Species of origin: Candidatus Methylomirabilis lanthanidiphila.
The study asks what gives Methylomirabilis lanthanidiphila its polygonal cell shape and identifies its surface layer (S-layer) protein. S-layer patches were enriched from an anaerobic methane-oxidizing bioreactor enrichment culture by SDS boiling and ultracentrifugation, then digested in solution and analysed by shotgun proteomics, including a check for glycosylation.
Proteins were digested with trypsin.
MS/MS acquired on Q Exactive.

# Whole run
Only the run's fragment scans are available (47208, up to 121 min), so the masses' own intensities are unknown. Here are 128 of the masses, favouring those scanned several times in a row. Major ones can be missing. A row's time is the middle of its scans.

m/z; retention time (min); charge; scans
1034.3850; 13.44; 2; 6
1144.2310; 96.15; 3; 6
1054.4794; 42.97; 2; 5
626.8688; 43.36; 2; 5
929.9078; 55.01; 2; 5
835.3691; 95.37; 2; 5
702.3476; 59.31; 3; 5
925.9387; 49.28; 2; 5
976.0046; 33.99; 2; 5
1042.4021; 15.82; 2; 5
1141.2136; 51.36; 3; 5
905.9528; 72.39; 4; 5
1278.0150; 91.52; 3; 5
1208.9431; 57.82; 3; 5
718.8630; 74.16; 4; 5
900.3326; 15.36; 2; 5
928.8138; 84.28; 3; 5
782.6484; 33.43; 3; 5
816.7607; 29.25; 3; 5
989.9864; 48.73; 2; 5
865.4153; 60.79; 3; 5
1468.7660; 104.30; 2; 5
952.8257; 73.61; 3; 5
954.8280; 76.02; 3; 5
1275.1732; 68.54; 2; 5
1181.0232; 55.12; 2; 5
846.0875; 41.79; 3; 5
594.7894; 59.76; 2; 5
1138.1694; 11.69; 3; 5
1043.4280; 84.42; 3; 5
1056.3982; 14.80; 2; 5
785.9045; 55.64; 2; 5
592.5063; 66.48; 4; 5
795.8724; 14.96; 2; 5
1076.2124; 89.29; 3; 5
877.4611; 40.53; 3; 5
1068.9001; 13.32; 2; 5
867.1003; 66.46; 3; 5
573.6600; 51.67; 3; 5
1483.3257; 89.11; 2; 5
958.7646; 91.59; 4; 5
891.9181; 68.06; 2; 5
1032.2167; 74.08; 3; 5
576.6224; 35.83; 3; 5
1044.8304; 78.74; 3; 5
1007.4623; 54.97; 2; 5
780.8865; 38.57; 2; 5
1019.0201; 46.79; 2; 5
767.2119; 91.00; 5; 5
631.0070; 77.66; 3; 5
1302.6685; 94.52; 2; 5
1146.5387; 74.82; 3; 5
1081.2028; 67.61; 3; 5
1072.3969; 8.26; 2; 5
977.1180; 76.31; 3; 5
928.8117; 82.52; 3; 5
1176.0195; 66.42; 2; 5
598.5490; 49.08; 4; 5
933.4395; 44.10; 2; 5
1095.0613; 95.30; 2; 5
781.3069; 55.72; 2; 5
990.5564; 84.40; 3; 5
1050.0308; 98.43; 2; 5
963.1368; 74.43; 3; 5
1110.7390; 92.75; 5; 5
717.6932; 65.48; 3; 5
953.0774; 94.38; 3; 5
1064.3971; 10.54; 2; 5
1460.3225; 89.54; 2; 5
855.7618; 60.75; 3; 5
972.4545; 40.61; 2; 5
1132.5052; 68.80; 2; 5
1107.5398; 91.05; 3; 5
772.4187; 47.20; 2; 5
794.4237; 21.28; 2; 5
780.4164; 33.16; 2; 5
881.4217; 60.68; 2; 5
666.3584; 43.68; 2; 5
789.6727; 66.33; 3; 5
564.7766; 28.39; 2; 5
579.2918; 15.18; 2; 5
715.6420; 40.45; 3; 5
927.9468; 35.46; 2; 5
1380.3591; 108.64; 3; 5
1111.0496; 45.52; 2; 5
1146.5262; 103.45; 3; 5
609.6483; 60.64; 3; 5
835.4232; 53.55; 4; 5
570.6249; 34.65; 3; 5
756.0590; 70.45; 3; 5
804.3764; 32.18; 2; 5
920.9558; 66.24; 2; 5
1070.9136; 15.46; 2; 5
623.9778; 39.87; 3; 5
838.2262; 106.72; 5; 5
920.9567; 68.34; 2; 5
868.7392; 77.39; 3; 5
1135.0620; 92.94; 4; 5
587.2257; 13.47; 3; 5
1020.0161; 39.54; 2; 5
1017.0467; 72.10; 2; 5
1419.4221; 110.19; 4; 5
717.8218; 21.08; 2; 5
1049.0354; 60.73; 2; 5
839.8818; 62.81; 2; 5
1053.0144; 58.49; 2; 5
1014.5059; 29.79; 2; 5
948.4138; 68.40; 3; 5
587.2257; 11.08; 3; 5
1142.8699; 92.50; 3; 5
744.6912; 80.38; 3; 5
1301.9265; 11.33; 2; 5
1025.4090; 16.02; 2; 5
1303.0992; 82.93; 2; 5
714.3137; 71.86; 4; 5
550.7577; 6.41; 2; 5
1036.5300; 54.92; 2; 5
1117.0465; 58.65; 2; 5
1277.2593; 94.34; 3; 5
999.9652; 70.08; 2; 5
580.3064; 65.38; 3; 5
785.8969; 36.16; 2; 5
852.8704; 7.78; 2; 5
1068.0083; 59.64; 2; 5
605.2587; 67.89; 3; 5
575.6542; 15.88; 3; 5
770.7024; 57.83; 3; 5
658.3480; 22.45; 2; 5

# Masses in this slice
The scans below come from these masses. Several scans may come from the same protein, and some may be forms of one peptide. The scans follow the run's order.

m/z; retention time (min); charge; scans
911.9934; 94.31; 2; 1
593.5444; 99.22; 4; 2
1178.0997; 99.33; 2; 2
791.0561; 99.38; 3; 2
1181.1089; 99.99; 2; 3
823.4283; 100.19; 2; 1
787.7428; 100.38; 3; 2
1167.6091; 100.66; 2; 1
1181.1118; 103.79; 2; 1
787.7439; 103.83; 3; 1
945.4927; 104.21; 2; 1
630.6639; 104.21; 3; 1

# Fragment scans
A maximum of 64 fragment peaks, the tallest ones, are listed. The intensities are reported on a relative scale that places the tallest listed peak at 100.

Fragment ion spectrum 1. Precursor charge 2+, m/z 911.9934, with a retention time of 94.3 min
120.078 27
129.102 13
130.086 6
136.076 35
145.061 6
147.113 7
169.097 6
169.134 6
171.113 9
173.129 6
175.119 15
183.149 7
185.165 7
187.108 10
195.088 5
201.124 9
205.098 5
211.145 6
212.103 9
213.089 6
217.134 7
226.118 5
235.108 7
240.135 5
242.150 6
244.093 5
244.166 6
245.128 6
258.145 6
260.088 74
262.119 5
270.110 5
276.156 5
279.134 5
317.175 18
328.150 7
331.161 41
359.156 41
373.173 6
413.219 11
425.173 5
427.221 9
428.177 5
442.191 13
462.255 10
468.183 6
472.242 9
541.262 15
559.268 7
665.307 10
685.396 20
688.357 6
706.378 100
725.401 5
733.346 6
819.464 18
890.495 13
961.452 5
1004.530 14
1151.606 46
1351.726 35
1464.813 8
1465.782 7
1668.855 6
Putative peptide: SGDVISIFNALPFSVEK
How sure: fairly confident
Peaks accounted for: y_1 147.113; y_2 276.156; y_4 462.255; y_6 706.378; y_7 819.464; y_8 890.495; y_9 1004.530; y_10 1151.606; y_12 1351.726; y_13 1464.813; b_2 145.061; b_3 260.088; b_4 359.156; b_5 472.242; b_6 559.268; y_1-H2O 129.102; y_1-NH3 130.086; y_2-H2O 258.145; y_6-H2O 688.357; b_6-H2O 541.262; a_4 331.161; SV-H2O internal 169.097; IS-CO internal 173.129; LP-CO internal 183.149; SV internal 187.108; IS internal 201.124; LP internal 211.145; PF-CO internal 217.134; FS internal 235.108; PF internal 245.128; FN internal 262.119; imm(F) 120.078

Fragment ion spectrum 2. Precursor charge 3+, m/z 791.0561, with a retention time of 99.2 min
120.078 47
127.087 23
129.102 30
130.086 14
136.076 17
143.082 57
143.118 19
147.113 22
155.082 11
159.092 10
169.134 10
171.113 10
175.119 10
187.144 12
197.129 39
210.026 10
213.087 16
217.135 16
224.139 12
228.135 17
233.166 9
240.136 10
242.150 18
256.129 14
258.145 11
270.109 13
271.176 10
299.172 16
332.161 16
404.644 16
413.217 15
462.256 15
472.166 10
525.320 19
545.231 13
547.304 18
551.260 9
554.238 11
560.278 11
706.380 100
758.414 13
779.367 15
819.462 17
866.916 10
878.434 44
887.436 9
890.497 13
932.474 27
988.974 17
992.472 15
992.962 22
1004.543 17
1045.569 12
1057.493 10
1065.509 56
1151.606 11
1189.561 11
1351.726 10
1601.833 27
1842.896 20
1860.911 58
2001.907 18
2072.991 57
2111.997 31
Relative to scan 1, this peptide measures about 548.17 Da heavier. The peaks in common include that scan's y_1, y_4, y_6, y_7, y_8, y_9, y_10 and y_12.
Putative peptide: AAVGPDSGDVISIFNALPFSVEK + a calcium ion in place of two protons (+37.947 Da) (site open)
How sure: fairly confident
Peaks accounted for: y_1 147.113; y_4 462.256; y_6 706.380; y_7 819.462; y_8 890.497; y_9 1004.543; y_10 1151.606; y_12 1351.726; y_16²⁺ 887.436; y_17 1860.911; y_19 2072.991; y_20²⁺ 1065.509; b_2 143.082; b_3 242.150; b_4 299.172; y_1-H2O 129.102; y_1-NH3 130.086; y_2-H2O 258.145; y_16-H2O²⁺ 878.434; y_17-H2O 1842.896; y_20-H2O 2111.997; b_3-H2O 224.139; a_4 271.176; GP-CO internal 127.087; AV-CO internal 143.118; GP internal 155.082; AV internal 171.113; PD internal 213.087; AVG internal 228.135; GPD internal 270.109; PFS internal 332.161

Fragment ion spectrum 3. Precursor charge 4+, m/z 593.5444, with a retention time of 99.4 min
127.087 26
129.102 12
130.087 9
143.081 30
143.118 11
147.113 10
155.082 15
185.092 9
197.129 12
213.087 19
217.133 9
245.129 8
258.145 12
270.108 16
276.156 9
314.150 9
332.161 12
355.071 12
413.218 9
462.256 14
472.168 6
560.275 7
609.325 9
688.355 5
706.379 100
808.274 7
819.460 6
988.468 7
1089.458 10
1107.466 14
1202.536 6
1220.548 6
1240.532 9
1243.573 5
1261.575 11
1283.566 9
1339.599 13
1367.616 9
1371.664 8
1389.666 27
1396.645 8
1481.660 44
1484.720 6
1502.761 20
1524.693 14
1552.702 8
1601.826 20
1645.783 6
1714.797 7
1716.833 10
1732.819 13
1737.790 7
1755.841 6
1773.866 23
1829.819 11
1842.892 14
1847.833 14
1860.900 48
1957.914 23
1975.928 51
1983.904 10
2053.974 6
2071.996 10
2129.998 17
Same neutral mass and time as scan 2, whose b_2, y_4, y_6, y_7 and y_17 are here too. So this is probably the same peptide, although on its own this scan gives no match.
Putative peptide: no confident match

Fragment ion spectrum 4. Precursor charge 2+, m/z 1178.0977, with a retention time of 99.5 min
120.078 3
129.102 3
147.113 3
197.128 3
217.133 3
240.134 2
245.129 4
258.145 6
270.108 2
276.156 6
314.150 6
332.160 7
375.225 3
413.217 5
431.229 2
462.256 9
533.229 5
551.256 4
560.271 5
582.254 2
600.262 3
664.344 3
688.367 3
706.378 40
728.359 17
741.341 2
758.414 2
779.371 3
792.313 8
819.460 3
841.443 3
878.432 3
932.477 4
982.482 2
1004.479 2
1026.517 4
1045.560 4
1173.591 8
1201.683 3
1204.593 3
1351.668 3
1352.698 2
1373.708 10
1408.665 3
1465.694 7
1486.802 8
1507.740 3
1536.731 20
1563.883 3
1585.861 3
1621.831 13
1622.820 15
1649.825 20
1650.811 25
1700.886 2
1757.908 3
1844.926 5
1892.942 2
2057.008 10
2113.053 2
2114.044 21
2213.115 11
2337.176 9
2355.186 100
Putative peptide: unidentified

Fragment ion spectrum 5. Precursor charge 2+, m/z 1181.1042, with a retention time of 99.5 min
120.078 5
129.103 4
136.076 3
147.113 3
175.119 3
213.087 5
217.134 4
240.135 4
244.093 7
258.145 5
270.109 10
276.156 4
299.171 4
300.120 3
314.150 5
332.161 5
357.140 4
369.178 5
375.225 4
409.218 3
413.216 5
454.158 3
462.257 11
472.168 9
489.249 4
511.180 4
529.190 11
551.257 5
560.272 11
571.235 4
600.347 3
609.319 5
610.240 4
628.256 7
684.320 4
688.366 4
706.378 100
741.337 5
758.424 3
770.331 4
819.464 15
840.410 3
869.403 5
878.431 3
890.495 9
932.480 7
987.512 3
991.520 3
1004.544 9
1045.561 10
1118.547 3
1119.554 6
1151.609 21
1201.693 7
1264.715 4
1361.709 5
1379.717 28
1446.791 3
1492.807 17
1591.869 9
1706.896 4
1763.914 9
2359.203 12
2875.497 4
Relative to scan 2, the neutral mass is about 9.95 Da lighter. Recurring here: scan 2's b_4, y_1, y_4, y_6, y_7, y_8, y_9 and y_10.
Putative peptide: AAVGPDSGDVIS[Formyl]IFNALPFSVEK
How sure: fairly confident
Peaks accounted for: y_1 147.113; y_2 276.156; y_3 375.225; y_4 462.257; y_5 609.319; y_6 706.378; y_7 819.464; y_8 890.495; y_9 1004.544; y_10 1151.609; y_12 1379.717; y_13 1492.807; y_14 1591.869; y_15 1706.896; y_16 1763.914; b_4 299.171; b_9 770.331; b_10 869.403; y_1-H2O 129.103; y_2-H2O 258.145; y_6-H2O 688.366; y_9-NH3 987.512; y_12-H2O 1361.709; PD internal 213.087; GPD internal 270.109; PDS internal 300.120; PFS-H2O internal 314.150; PFS internal 332.161; GPDS internal 357.140; VGPD internal 369.178; PDSGD internal 472.168; PFSVE internal 560.272; PDSGDV internal 571.235; imm(F) 120.078

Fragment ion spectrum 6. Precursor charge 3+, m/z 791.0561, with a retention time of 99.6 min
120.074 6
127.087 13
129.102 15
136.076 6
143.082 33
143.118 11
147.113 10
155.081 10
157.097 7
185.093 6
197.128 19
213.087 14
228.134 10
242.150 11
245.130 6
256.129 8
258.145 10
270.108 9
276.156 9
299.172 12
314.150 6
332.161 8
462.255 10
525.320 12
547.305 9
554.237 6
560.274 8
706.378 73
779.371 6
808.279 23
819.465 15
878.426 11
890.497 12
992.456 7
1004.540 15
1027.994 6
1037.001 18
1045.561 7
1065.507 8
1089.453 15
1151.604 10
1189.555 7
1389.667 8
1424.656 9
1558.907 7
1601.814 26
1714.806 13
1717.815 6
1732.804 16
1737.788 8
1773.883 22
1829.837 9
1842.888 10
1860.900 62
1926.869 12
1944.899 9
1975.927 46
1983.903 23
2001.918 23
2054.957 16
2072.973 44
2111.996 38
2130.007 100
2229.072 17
Same precursor as scan 2 and at about the same time. The peaks in common include that scan's y_6, y_7, y_8, y_9, y_10, y_17, y_19 and y_20²⁺.
Putative peptide: AAVGPDSGDVISIFNALPFSVEK with a calcium ion in place of two protons (+37.947 Da); the site is not settled
How sure: fairly confident
Peaks accounted for: y_1 147.113; y_2 276.156; y_4 462.255; y_6 706.378; y_7 819.465; y_8 890.497; y_9 1004.540; y_10 1151.604; y_16 1773.883; y_17 1860.900; y_18 1975.927; y_19 2072.973; y_19²⁺ 1037.001; y_20 2130.007; y_20²⁺ 1065.507; y_21 2229.072; b_2 143.082; b_3 242.150; b_4 299.172; b_9 808.279; y_1-H2O 129.102; y_2-H2O 258.145; y_16-H2O²⁺ 878.426; y_17-H2O 1842.888; y_19-H2O 2054.957; y_19-H2O²⁺ 1027.994; y_20-H2O 2111.996; b_12-H2O 1089.453; GP-CO internal 127.087; GP internal 155.081; VG internal 157.097; PD-CO internal 185.093; PD internal 213.087; AVG internal 228.134; PF internal 245.130; GPD internal 270.108; PFS-H2O internal 314.150; PFS internal 332.161; PFSVE internal 560.274

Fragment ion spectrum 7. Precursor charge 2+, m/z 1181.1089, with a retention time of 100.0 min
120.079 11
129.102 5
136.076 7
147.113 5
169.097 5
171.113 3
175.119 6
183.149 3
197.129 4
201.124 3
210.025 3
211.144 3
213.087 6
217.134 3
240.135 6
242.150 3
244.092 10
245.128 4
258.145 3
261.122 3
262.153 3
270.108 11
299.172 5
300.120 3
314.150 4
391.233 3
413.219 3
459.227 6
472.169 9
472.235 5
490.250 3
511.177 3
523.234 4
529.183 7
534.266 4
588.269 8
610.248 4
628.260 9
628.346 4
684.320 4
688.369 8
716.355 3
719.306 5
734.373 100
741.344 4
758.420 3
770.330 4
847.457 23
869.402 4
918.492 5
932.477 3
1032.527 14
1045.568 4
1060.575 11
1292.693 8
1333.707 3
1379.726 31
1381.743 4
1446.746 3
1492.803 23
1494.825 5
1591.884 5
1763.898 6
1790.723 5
Same precursor as scan 5 and at about the same time. A modification may sit on another residue here, which would move the fragments between the two sites. The peaks in common include that scan's b_4, b_9, b_10, y_1, y_12, y_13, y_14 and y_16.
Putative peptide: AAVGPDSGDVISIFNALPFS[Formyl]VEK
How sure: fairly confident
Peaks accounted for: y_1 147.113; y_4 490.250; y_6 734.373; y_7 847.457; y_8 918.492; y_9 1032.527; y_11 1292.693; y_12 1379.726; y_13 1492.803; y_14 1591.884; y_16 1763.898; b_3 242.150; b_4 299.172; b_9 770.330; b_10 869.402; y_1-H2O 129.102; y_2-H2O 258.145; y_4-H2O 472.235; y_6-H2O 716.355; AV internal 171.113; LP-CO internal 183.149; IS internal 201.124; LP internal 211.144; PD internal 213.087; PF-CO internal 217.134; PF internal 245.128; GPD internal 270.108; PDS internal 300.120; PFS[Formyl]V internal 459.227; PDSGD internal 472.169; PFS[Formyl]VE internal 588.269; imm(F) 120.079

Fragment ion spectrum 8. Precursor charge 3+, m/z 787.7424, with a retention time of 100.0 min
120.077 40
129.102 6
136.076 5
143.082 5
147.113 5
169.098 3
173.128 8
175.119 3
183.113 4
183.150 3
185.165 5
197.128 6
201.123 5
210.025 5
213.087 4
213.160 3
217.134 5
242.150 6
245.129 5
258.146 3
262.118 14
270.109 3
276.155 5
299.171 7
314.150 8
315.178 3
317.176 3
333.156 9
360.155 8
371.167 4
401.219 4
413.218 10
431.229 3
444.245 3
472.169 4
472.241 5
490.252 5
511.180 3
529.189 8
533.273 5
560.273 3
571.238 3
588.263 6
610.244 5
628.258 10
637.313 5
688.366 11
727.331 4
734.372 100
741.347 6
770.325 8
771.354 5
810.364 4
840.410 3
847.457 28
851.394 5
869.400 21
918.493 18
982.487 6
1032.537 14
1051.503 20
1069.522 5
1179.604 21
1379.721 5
The same neutral mass as scan 7, at another charge and at about the same time. Shared peaks include that scan's b_10, y_1, y_4, y_6, y_7, y_8, y_9 and y_12.
Putative peptide: AAVGPDSGDVISIFNALPFS[Formyl]VEK
How sure: fairly confident
Peaks accounted for: y_1 147.113; y_2 276.155; y_4 490.252; y_5 637.313; y_6 734.372; y_7 847.457; y_8 918.493; y_9 1032.537; y_10 1179.604; y_12 1379.721; b_2 143.082; b_3 242.150; b_4 299.171; b_9 770.325; b_10 869.400; b_11 982.487; b_12 1069.522; y_1-H2O 129.102; y_2-H2O 258.146; y_4-H2O 472.241; b_10-H2O 851.394; b_12-H2O 1051.503; IS-CO internal 173.128; IS-H2O internal 183.113; VI-CO internal 185.165; IS internal 201.123; PD internal 213.087; VI internal 213.160; PF-CO internal 217.134; PF internal 245.129; FN internal 262.118; GPD internal 270.109; FNA internal 333.156; PFS[Formyl] internal 360.155; PDSGD internal 472.169; PDSGDV internal 571.238; PFS[Formyl]VE internal 588.263

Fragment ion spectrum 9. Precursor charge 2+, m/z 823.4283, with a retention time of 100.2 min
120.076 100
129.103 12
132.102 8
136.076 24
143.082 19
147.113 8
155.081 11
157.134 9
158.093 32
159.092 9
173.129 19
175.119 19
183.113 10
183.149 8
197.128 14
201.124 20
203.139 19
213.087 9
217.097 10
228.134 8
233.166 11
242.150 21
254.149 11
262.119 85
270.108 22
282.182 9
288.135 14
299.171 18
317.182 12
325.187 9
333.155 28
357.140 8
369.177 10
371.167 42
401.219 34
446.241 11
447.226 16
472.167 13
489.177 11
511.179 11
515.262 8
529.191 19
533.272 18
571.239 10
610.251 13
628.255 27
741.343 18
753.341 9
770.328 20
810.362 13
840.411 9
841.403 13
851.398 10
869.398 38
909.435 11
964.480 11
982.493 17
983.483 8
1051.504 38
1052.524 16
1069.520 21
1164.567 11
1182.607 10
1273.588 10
Relative to scan 5, this peptide measures about 715.35 Da lighter. Shared peaks include scan 5's b_4, b_9 and b_10.
Putative peptide: AAVGPDSGDVISIFNAL
How sure: confident
Peaks accounted for: y_1 132.102; y_2 203.139; y_3 317.182; b_2 143.082; b_3 242.150; b_4 299.171; b_9 770.328; b_10 869.398; b_11 982.493; b_12 1069.520; b_13 1182.607; y_4-H2O 446.241; y_4-NH3 447.226; b_10-H2O 851.398; b_11-H2O 964.480; b_12-H2O 1051.504; a_10 841.403; AVG internal 228.134; VGP internal 254.149; GPD internal 270.108; AVGP internal 325.187; FNA internal 333.155; GPDS internal 357.140; VGPD internal 369.177; PDSGD internal 472.167; PDSGDV internal 571.239

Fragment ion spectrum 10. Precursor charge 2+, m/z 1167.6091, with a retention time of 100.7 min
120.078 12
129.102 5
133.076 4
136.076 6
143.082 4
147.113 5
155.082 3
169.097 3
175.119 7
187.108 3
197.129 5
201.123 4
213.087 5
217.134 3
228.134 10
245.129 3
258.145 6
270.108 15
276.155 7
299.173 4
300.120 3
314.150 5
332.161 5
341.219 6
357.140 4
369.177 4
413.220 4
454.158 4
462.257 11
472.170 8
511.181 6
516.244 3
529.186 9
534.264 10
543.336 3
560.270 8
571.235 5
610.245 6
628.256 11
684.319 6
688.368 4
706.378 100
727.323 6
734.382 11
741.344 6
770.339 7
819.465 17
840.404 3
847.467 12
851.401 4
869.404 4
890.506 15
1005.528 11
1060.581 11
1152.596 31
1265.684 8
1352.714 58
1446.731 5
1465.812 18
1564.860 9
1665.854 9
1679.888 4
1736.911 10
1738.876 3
Compared with scan 5, this peptide measures about 26.99 Da lighter. The peaks in common include that scan's b_9, b_10, y_1, y_2, y_4, y_6, y_7 and y_8. Moved by the same mass: that scan's y_12 to 1352.714, y_13 to 1465.812, y_14 to 1564.860, y_15 to 1679.888, y_16 to 1736.911.
Putative peptide: AAVGPDSGDVISIFN[Deamidated]ALPFSVEK
How sure: fairly confident
Peaks accounted for: y_1 147.113; y_2 276.155; y_4 462.257; y_6 706.378; y_7 819.465; y_8 890.506; y_9 1005.528; y_10 1152.596; y_11 1265.684; y_12 1352.714; y_13 1465.812; y_14 1564.860; y_15 1679.888; y_16 1736.911; b_2 143.082; b_4 299.173; b_9 770.339; b_10 869.404; y_1-H2O 129.102; y_2-H2O 258.145; y_6-H2O 688.368; b_10-H2O 851.401; GP internal 155.082; SV-H2O internal 169.097; SV internal 187.108; IS internal 201.123; PD internal 213.087; PF-CO internal 217.134; AVG internal 228.134; PF internal 245.129; GPD internal 270.108; PDS internal 300.120; PFS-H2O internal 314.150; PFS internal 332.161; GPDS internal 357.140; VGPD internal 369.177; PDSGD internal 472.170; PFSVE internal 560.270; PDSGDV internal 571.235; imm(F) 120.078

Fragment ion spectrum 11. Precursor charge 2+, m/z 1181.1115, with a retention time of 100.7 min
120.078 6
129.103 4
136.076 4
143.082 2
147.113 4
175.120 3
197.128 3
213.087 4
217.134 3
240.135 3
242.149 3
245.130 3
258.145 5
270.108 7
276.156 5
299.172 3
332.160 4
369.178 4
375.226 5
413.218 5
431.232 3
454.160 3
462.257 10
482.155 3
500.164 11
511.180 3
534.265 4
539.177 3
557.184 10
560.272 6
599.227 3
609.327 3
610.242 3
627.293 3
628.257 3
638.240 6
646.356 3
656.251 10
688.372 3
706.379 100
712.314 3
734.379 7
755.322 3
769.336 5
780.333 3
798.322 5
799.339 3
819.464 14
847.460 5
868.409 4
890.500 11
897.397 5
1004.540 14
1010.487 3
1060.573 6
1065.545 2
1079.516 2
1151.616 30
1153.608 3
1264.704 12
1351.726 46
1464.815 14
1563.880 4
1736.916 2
Same neutral mass as scan 8, in a different charge state. A modification may sit on another residue here, which would move the fragments between the two sites. Recurring here: scan 8's b_2, b_3, b_4, y_1 and y_2.
Putative peptide: AAVGPDS[Formyl]GDVISIFNALPFSVEK
How sure: fairly confident
Peaks accounted for: y_1 147.113; y_2 276.156; y_3 375.226; y_4 462.257; y_5 609.327; y_6 706.379; y_7 819.464; y_8 890.500; y_9 1004.540; y_10 1151.616; y_11 1264.704; y_12 1351.726; y_13 1464.815; y_14 1563.880; b_2 143.082; b_3 242.149; b_4 299.172; b_9 798.322; b_10 897.397; b_11 1010.487; y_1-H2O 129.103; y_2-H2O 258.145; y_6-H2O 688.372; PD internal 213.087; PF-CO internal 217.134; PF internal 245.130; GPD internal 270.108; PFS internal 332.160; VGPD internal 369.178; PFSV internal 431.232; PDS[Formyl]GD internal 500.164; PFSVE internal 560.272

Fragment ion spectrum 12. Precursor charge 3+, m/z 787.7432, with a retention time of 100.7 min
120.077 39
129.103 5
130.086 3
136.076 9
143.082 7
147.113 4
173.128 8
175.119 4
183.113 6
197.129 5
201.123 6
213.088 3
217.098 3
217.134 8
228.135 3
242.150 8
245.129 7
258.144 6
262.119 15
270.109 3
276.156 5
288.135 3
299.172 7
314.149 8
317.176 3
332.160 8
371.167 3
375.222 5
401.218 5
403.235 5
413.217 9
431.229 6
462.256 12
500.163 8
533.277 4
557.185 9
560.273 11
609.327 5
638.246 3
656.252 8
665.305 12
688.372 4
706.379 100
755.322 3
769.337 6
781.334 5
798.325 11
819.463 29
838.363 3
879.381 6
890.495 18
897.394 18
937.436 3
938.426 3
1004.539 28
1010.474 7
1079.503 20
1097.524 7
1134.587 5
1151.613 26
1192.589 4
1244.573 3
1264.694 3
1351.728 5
The same neutral mass as scan 11, in a different charge state and at about the same time. Shared peaks include scan 11's y_5, y_6, y_7, y_8, y_9, y_10, y_11 and y_12.
Putative peptide: AAVGPDS[Formyl]GDVISIFNALPFSVEK
How sure: fairly confident
Peaks accounted for: y_1 147.113; y_2 276.156; y_3 375.222; y_4 462.256; y_5 609.327; y_6 706.379; y_7 819.463; y_8 890.495; y_9 1004.539; y_10 1151.613; y_11 1264.694; y_12 1351.728; b_2 143.082; b_3 242.150; b_4 299.172; b_9 798.325; b_10 897.394; b_11 1010.474; y_1-H2O 129.103; y_1-NH3 130.086; y_2-H2O 258.144; y_6-H2O 688.372; y_10-NH3 1134.587; b_10-H2O 879.381; b_12-H2O 1079.503; b_13-H2O 1192.589; IS-CO internal 173.128; IS-H2O internal 183.113; IS internal 201.123; PD internal 213.088; PF-CO internal 217.134; AVG internal 228.135; PF internal 245.129; FN internal 262.119; GPD internal 270.109; PFS-H2O internal 314.149; PFS internal 332.160; PFSV internal 431.229; PDS[Formyl]GD internal 500.163; PFSVE internal 560.273

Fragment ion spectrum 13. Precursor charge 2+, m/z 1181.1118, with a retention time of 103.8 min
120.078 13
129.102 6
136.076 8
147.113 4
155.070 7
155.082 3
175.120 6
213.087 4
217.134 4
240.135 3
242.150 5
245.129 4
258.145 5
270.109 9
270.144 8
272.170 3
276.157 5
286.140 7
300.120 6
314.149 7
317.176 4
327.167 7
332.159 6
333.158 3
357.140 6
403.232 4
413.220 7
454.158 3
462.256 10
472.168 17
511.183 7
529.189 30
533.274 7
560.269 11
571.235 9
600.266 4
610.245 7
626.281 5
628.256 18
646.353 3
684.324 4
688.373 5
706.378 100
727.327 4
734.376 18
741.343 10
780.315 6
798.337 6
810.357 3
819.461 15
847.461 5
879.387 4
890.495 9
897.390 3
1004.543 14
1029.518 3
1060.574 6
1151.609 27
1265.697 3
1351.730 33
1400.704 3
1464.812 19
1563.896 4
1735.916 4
The same precursor as scan 11, but 3 min later. A modification may sit on another residue here, which would move the fragments between the two sites. Shared peaks include that scan's y_6, y_7, y_8, y_9, y_10, y_12, y_13 and y_14.
Putative peptide: [Formyl]-AAVGPDSGDVISIFNALPFSVEK
How sure: leaning
Alternative assignments: AAVGPDS[Formyl]GDVISIFNALPFSVEK, doubtful
Peaks accounted for, taking the likeliest candidate: y_1 147.113; y_2 276.157; y_4 462.256; y_6 706.378; y_7 819.461; y_8 890.495; y_9 1004.543; y_10 1151.609; y_12 1351.730; y_13 1464.812; y_14 1563.896; y_16 1735.916; b_3 270.144; b_4 327.167; b_7 626.281; b_9 798.337; b_10 897.390; y_1-H2O 129.102; y_2-H2O 258.145; y_6-H2O 688.373; b_9-H2O 780.315; b_10-H2O 879.387; a_3 242.150; GP internal 155.082; PD internal 213.087; PF-CO internal 217.134; PF internal 245.129; GPD internal 270.109; PDS internal 300.120; PFS-H2O internal 314.149; PFS internal 332.159; FNA internal 333.158; GPDS internal 357.140; PDSGD internal 472.168; PFSVE internal 560.269; PDSGDV internal 571.235; imm(F) 120.078

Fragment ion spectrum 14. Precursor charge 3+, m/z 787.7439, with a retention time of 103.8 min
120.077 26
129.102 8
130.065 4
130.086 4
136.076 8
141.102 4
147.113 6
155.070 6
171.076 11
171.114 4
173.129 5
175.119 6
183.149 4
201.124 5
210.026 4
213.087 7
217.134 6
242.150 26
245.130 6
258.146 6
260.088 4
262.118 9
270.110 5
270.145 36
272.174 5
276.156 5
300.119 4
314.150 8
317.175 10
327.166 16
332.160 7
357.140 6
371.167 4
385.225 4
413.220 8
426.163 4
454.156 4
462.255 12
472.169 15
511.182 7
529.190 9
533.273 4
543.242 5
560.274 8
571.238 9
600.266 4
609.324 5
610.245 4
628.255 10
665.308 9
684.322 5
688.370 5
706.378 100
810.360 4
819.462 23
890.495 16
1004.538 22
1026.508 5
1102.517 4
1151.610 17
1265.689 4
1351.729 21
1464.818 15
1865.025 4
Same neutral mass as scan 11, at another charge, but 3 min later. A modification may sit on another residue here, which would move the fragments between the two sites. The peaks in common include scan 11's y_5, y_6, y_7, y_8, y_9, y_10, y_12 and y_13.
Putative peptide: [Formyl]-AAVGPDSGDVISIFNALPFSVEK
How sure: fairly confident
Peaks accounted for: y_1 147.113; y_2 276.156; y_4 462.255; y_5 609.324; y_6 706.378; y_7 819.462; y_8 890.495; y_9 1004.538; y_10 1151.610; y_12 1351.729; y_13 1464.818; b_2 171.076; b_3 270.145; b_4 327.166; y_1-H2O 129.102; y_1-NH3 130.086; y_2-H2O 258.146; y_6-H2O 688.370; a_3 242.150; AV internal 171.114; IS-CO internal 173.129; IS internal 201.124; PD internal 213.087; PF-CO internal 217.134; PF internal 245.130; DSG internal 260.088; FN internal 262.118; GPD internal 270.110; PDS internal 300.119; PFS-H2O internal 314.150; PFS internal 332.160; GPDS internal 357.140; PDSGD internal 472.169; PFSVE internal 560.274; PDSGDV internal 571.238

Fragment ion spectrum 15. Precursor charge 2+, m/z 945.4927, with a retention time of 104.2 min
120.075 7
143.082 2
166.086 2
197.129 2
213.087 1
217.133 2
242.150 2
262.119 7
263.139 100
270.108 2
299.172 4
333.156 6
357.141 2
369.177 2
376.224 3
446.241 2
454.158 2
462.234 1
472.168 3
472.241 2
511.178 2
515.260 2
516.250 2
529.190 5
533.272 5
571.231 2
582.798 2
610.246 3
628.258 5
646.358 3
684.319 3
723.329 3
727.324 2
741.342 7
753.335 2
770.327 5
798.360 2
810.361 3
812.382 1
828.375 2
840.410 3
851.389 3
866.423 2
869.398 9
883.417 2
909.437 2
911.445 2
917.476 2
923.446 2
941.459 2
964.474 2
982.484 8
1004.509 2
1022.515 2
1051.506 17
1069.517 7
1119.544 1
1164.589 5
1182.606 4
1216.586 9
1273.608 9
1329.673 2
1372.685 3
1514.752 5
Against scan 9, this peptide measures about 244.13 Da heavier. Shared peaks include that scan's b_2, b_3, b_4, b_9, b_10, b_11, b_12 and b_13. Shifted by that mass: that scan's y_1 to 376.224 (y_3 here).
Putative peptide: AAVGPDSGDVISIFNALPF
How sure: confident
Peaks accounted for: y_1 166.086; y_2 263.139; y_3 376.224; b_2 143.082; b_3 242.150; b_4 299.172; b_9 770.327; b_10 869.398; b_11 982.484; b_12 1069.517; b_13 1182.606; b_14 1329.673; b_16 1514.752; b_10-H2O 851.389; b_11-H2O 964.474; b_12-H2O 1051.506; b_13-H2O 1164.589; PD internal 213.087; FN internal 262.119; GPD internal 270.108; FNA internal 333.156; GPDS internal 357.141; VGPD internal 369.177; IFNA internal 446.241; SIFN internal 462.234; PDSGD internal 472.168

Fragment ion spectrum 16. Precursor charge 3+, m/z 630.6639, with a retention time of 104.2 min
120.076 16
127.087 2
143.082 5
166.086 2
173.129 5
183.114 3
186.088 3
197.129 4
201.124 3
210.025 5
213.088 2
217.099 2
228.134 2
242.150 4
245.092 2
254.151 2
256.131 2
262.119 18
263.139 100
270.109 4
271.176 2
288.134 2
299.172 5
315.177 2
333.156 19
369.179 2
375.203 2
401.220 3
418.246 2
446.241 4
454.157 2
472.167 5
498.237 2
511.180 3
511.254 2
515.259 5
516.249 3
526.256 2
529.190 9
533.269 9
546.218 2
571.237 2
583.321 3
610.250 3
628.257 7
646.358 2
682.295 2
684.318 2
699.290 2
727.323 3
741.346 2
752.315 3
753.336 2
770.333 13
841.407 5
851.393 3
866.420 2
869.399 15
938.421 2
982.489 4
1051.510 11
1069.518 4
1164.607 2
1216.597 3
Same neutral mass as scan 15, at another charge and at about the same time. Recurring here: that scan's b_3, b_4, b_9, b_10, b_11, b_12, y_1 and y_2.
Putative peptide: AAVGPDSGDVISIFNALPF
How sure: confident
Peaks accounted for: y_1 166.086; y_2 263.139; b_2 143.082; b_3 242.150; b_4 299.172; b_6 511.254; b_9 770.333; b_10 869.399; b_11 982.489; b_12 1069.518; b_9-H2O 752.315; b_10-H2O 851.393; b_12-H2O 1051.510; a_4 271.176; a_10 841.407; IS-CO internal 173.129; IS-H2O internal 183.114; NA internal 186.088; IS internal 201.124; PD internal 213.088; AVG internal 228.134; VGP internal 254.151; FN internal 262.119; GPD internal 270.109; FNA internal 333.156; VGPD internal 369.179; IFN internal 375.203; IFNA internal 446.241; PDSGD internal 472.167; PDSGDV internal 571.237

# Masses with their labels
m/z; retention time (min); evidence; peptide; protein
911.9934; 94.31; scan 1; SGDVISIFNALPFSVEK; Uncharacterized protein (A0A564ZLG0)
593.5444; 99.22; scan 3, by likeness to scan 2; AAVGPDSGDVISIFNALPFSVEK and a calcium ion in place of two protons (+37.947 Da), position not fixed by the fragments; Uncharacterized protein (A0A564ZLG0)
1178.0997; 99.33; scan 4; unassigned; -
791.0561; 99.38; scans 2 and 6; AAVGPDSGDVISIFNALPFSVEK and a calcium ion in place of two protons (+37.947 Da), position not fixed by the fragments; Uncharacterized protein (A0A564ZLG0)
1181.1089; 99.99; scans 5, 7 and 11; AAVGPDSGDVIS[Formyl]IFNALPFSVEK; Uncharacterized protein (A0A564ZLG0)
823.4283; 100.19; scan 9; AAVGPDSGDVISIFNAL; Uncharacterized protein (A0A564ZLG0)
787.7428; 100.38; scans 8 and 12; AAVGPDSGDVISIFNALPFS[Formyl]VEK; Uncharacterized protein (A0A564ZLG0)
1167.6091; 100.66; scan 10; AAVGPDSGDVISIFN[Deamidated]ALPFSVEK; Uncharacterized protein (A0A564ZLG0)
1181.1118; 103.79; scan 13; [Formyl]-AAVGPDSGDVISIFNALPFSVEK (uncertain); Uncharacterized protein (A0A564ZLG0), if the peptide is right
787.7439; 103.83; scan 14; [Formyl]-AAVGPDSGDVISIFNALPFSVEK; Uncharacterized protein (A0A564ZLG0)
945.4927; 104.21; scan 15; AAVGPDSGDVISIFNALPF; Uncharacterized protein (A0A564ZLG0)
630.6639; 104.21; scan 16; AAVGPDSGDVISIFNALPF; Uncharacterized protein (A0A564ZLG0)

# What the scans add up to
- Scans 1, 2, 5, 6, 7, 8, 9, 10, 11, 12, 14, 15 and 16: 4 peptides of Uncharacterized protein (MELA_02082, A0A564ZLG0). These scans cover residues 496-518 of its 534 residues. Scan 13 may belong here too.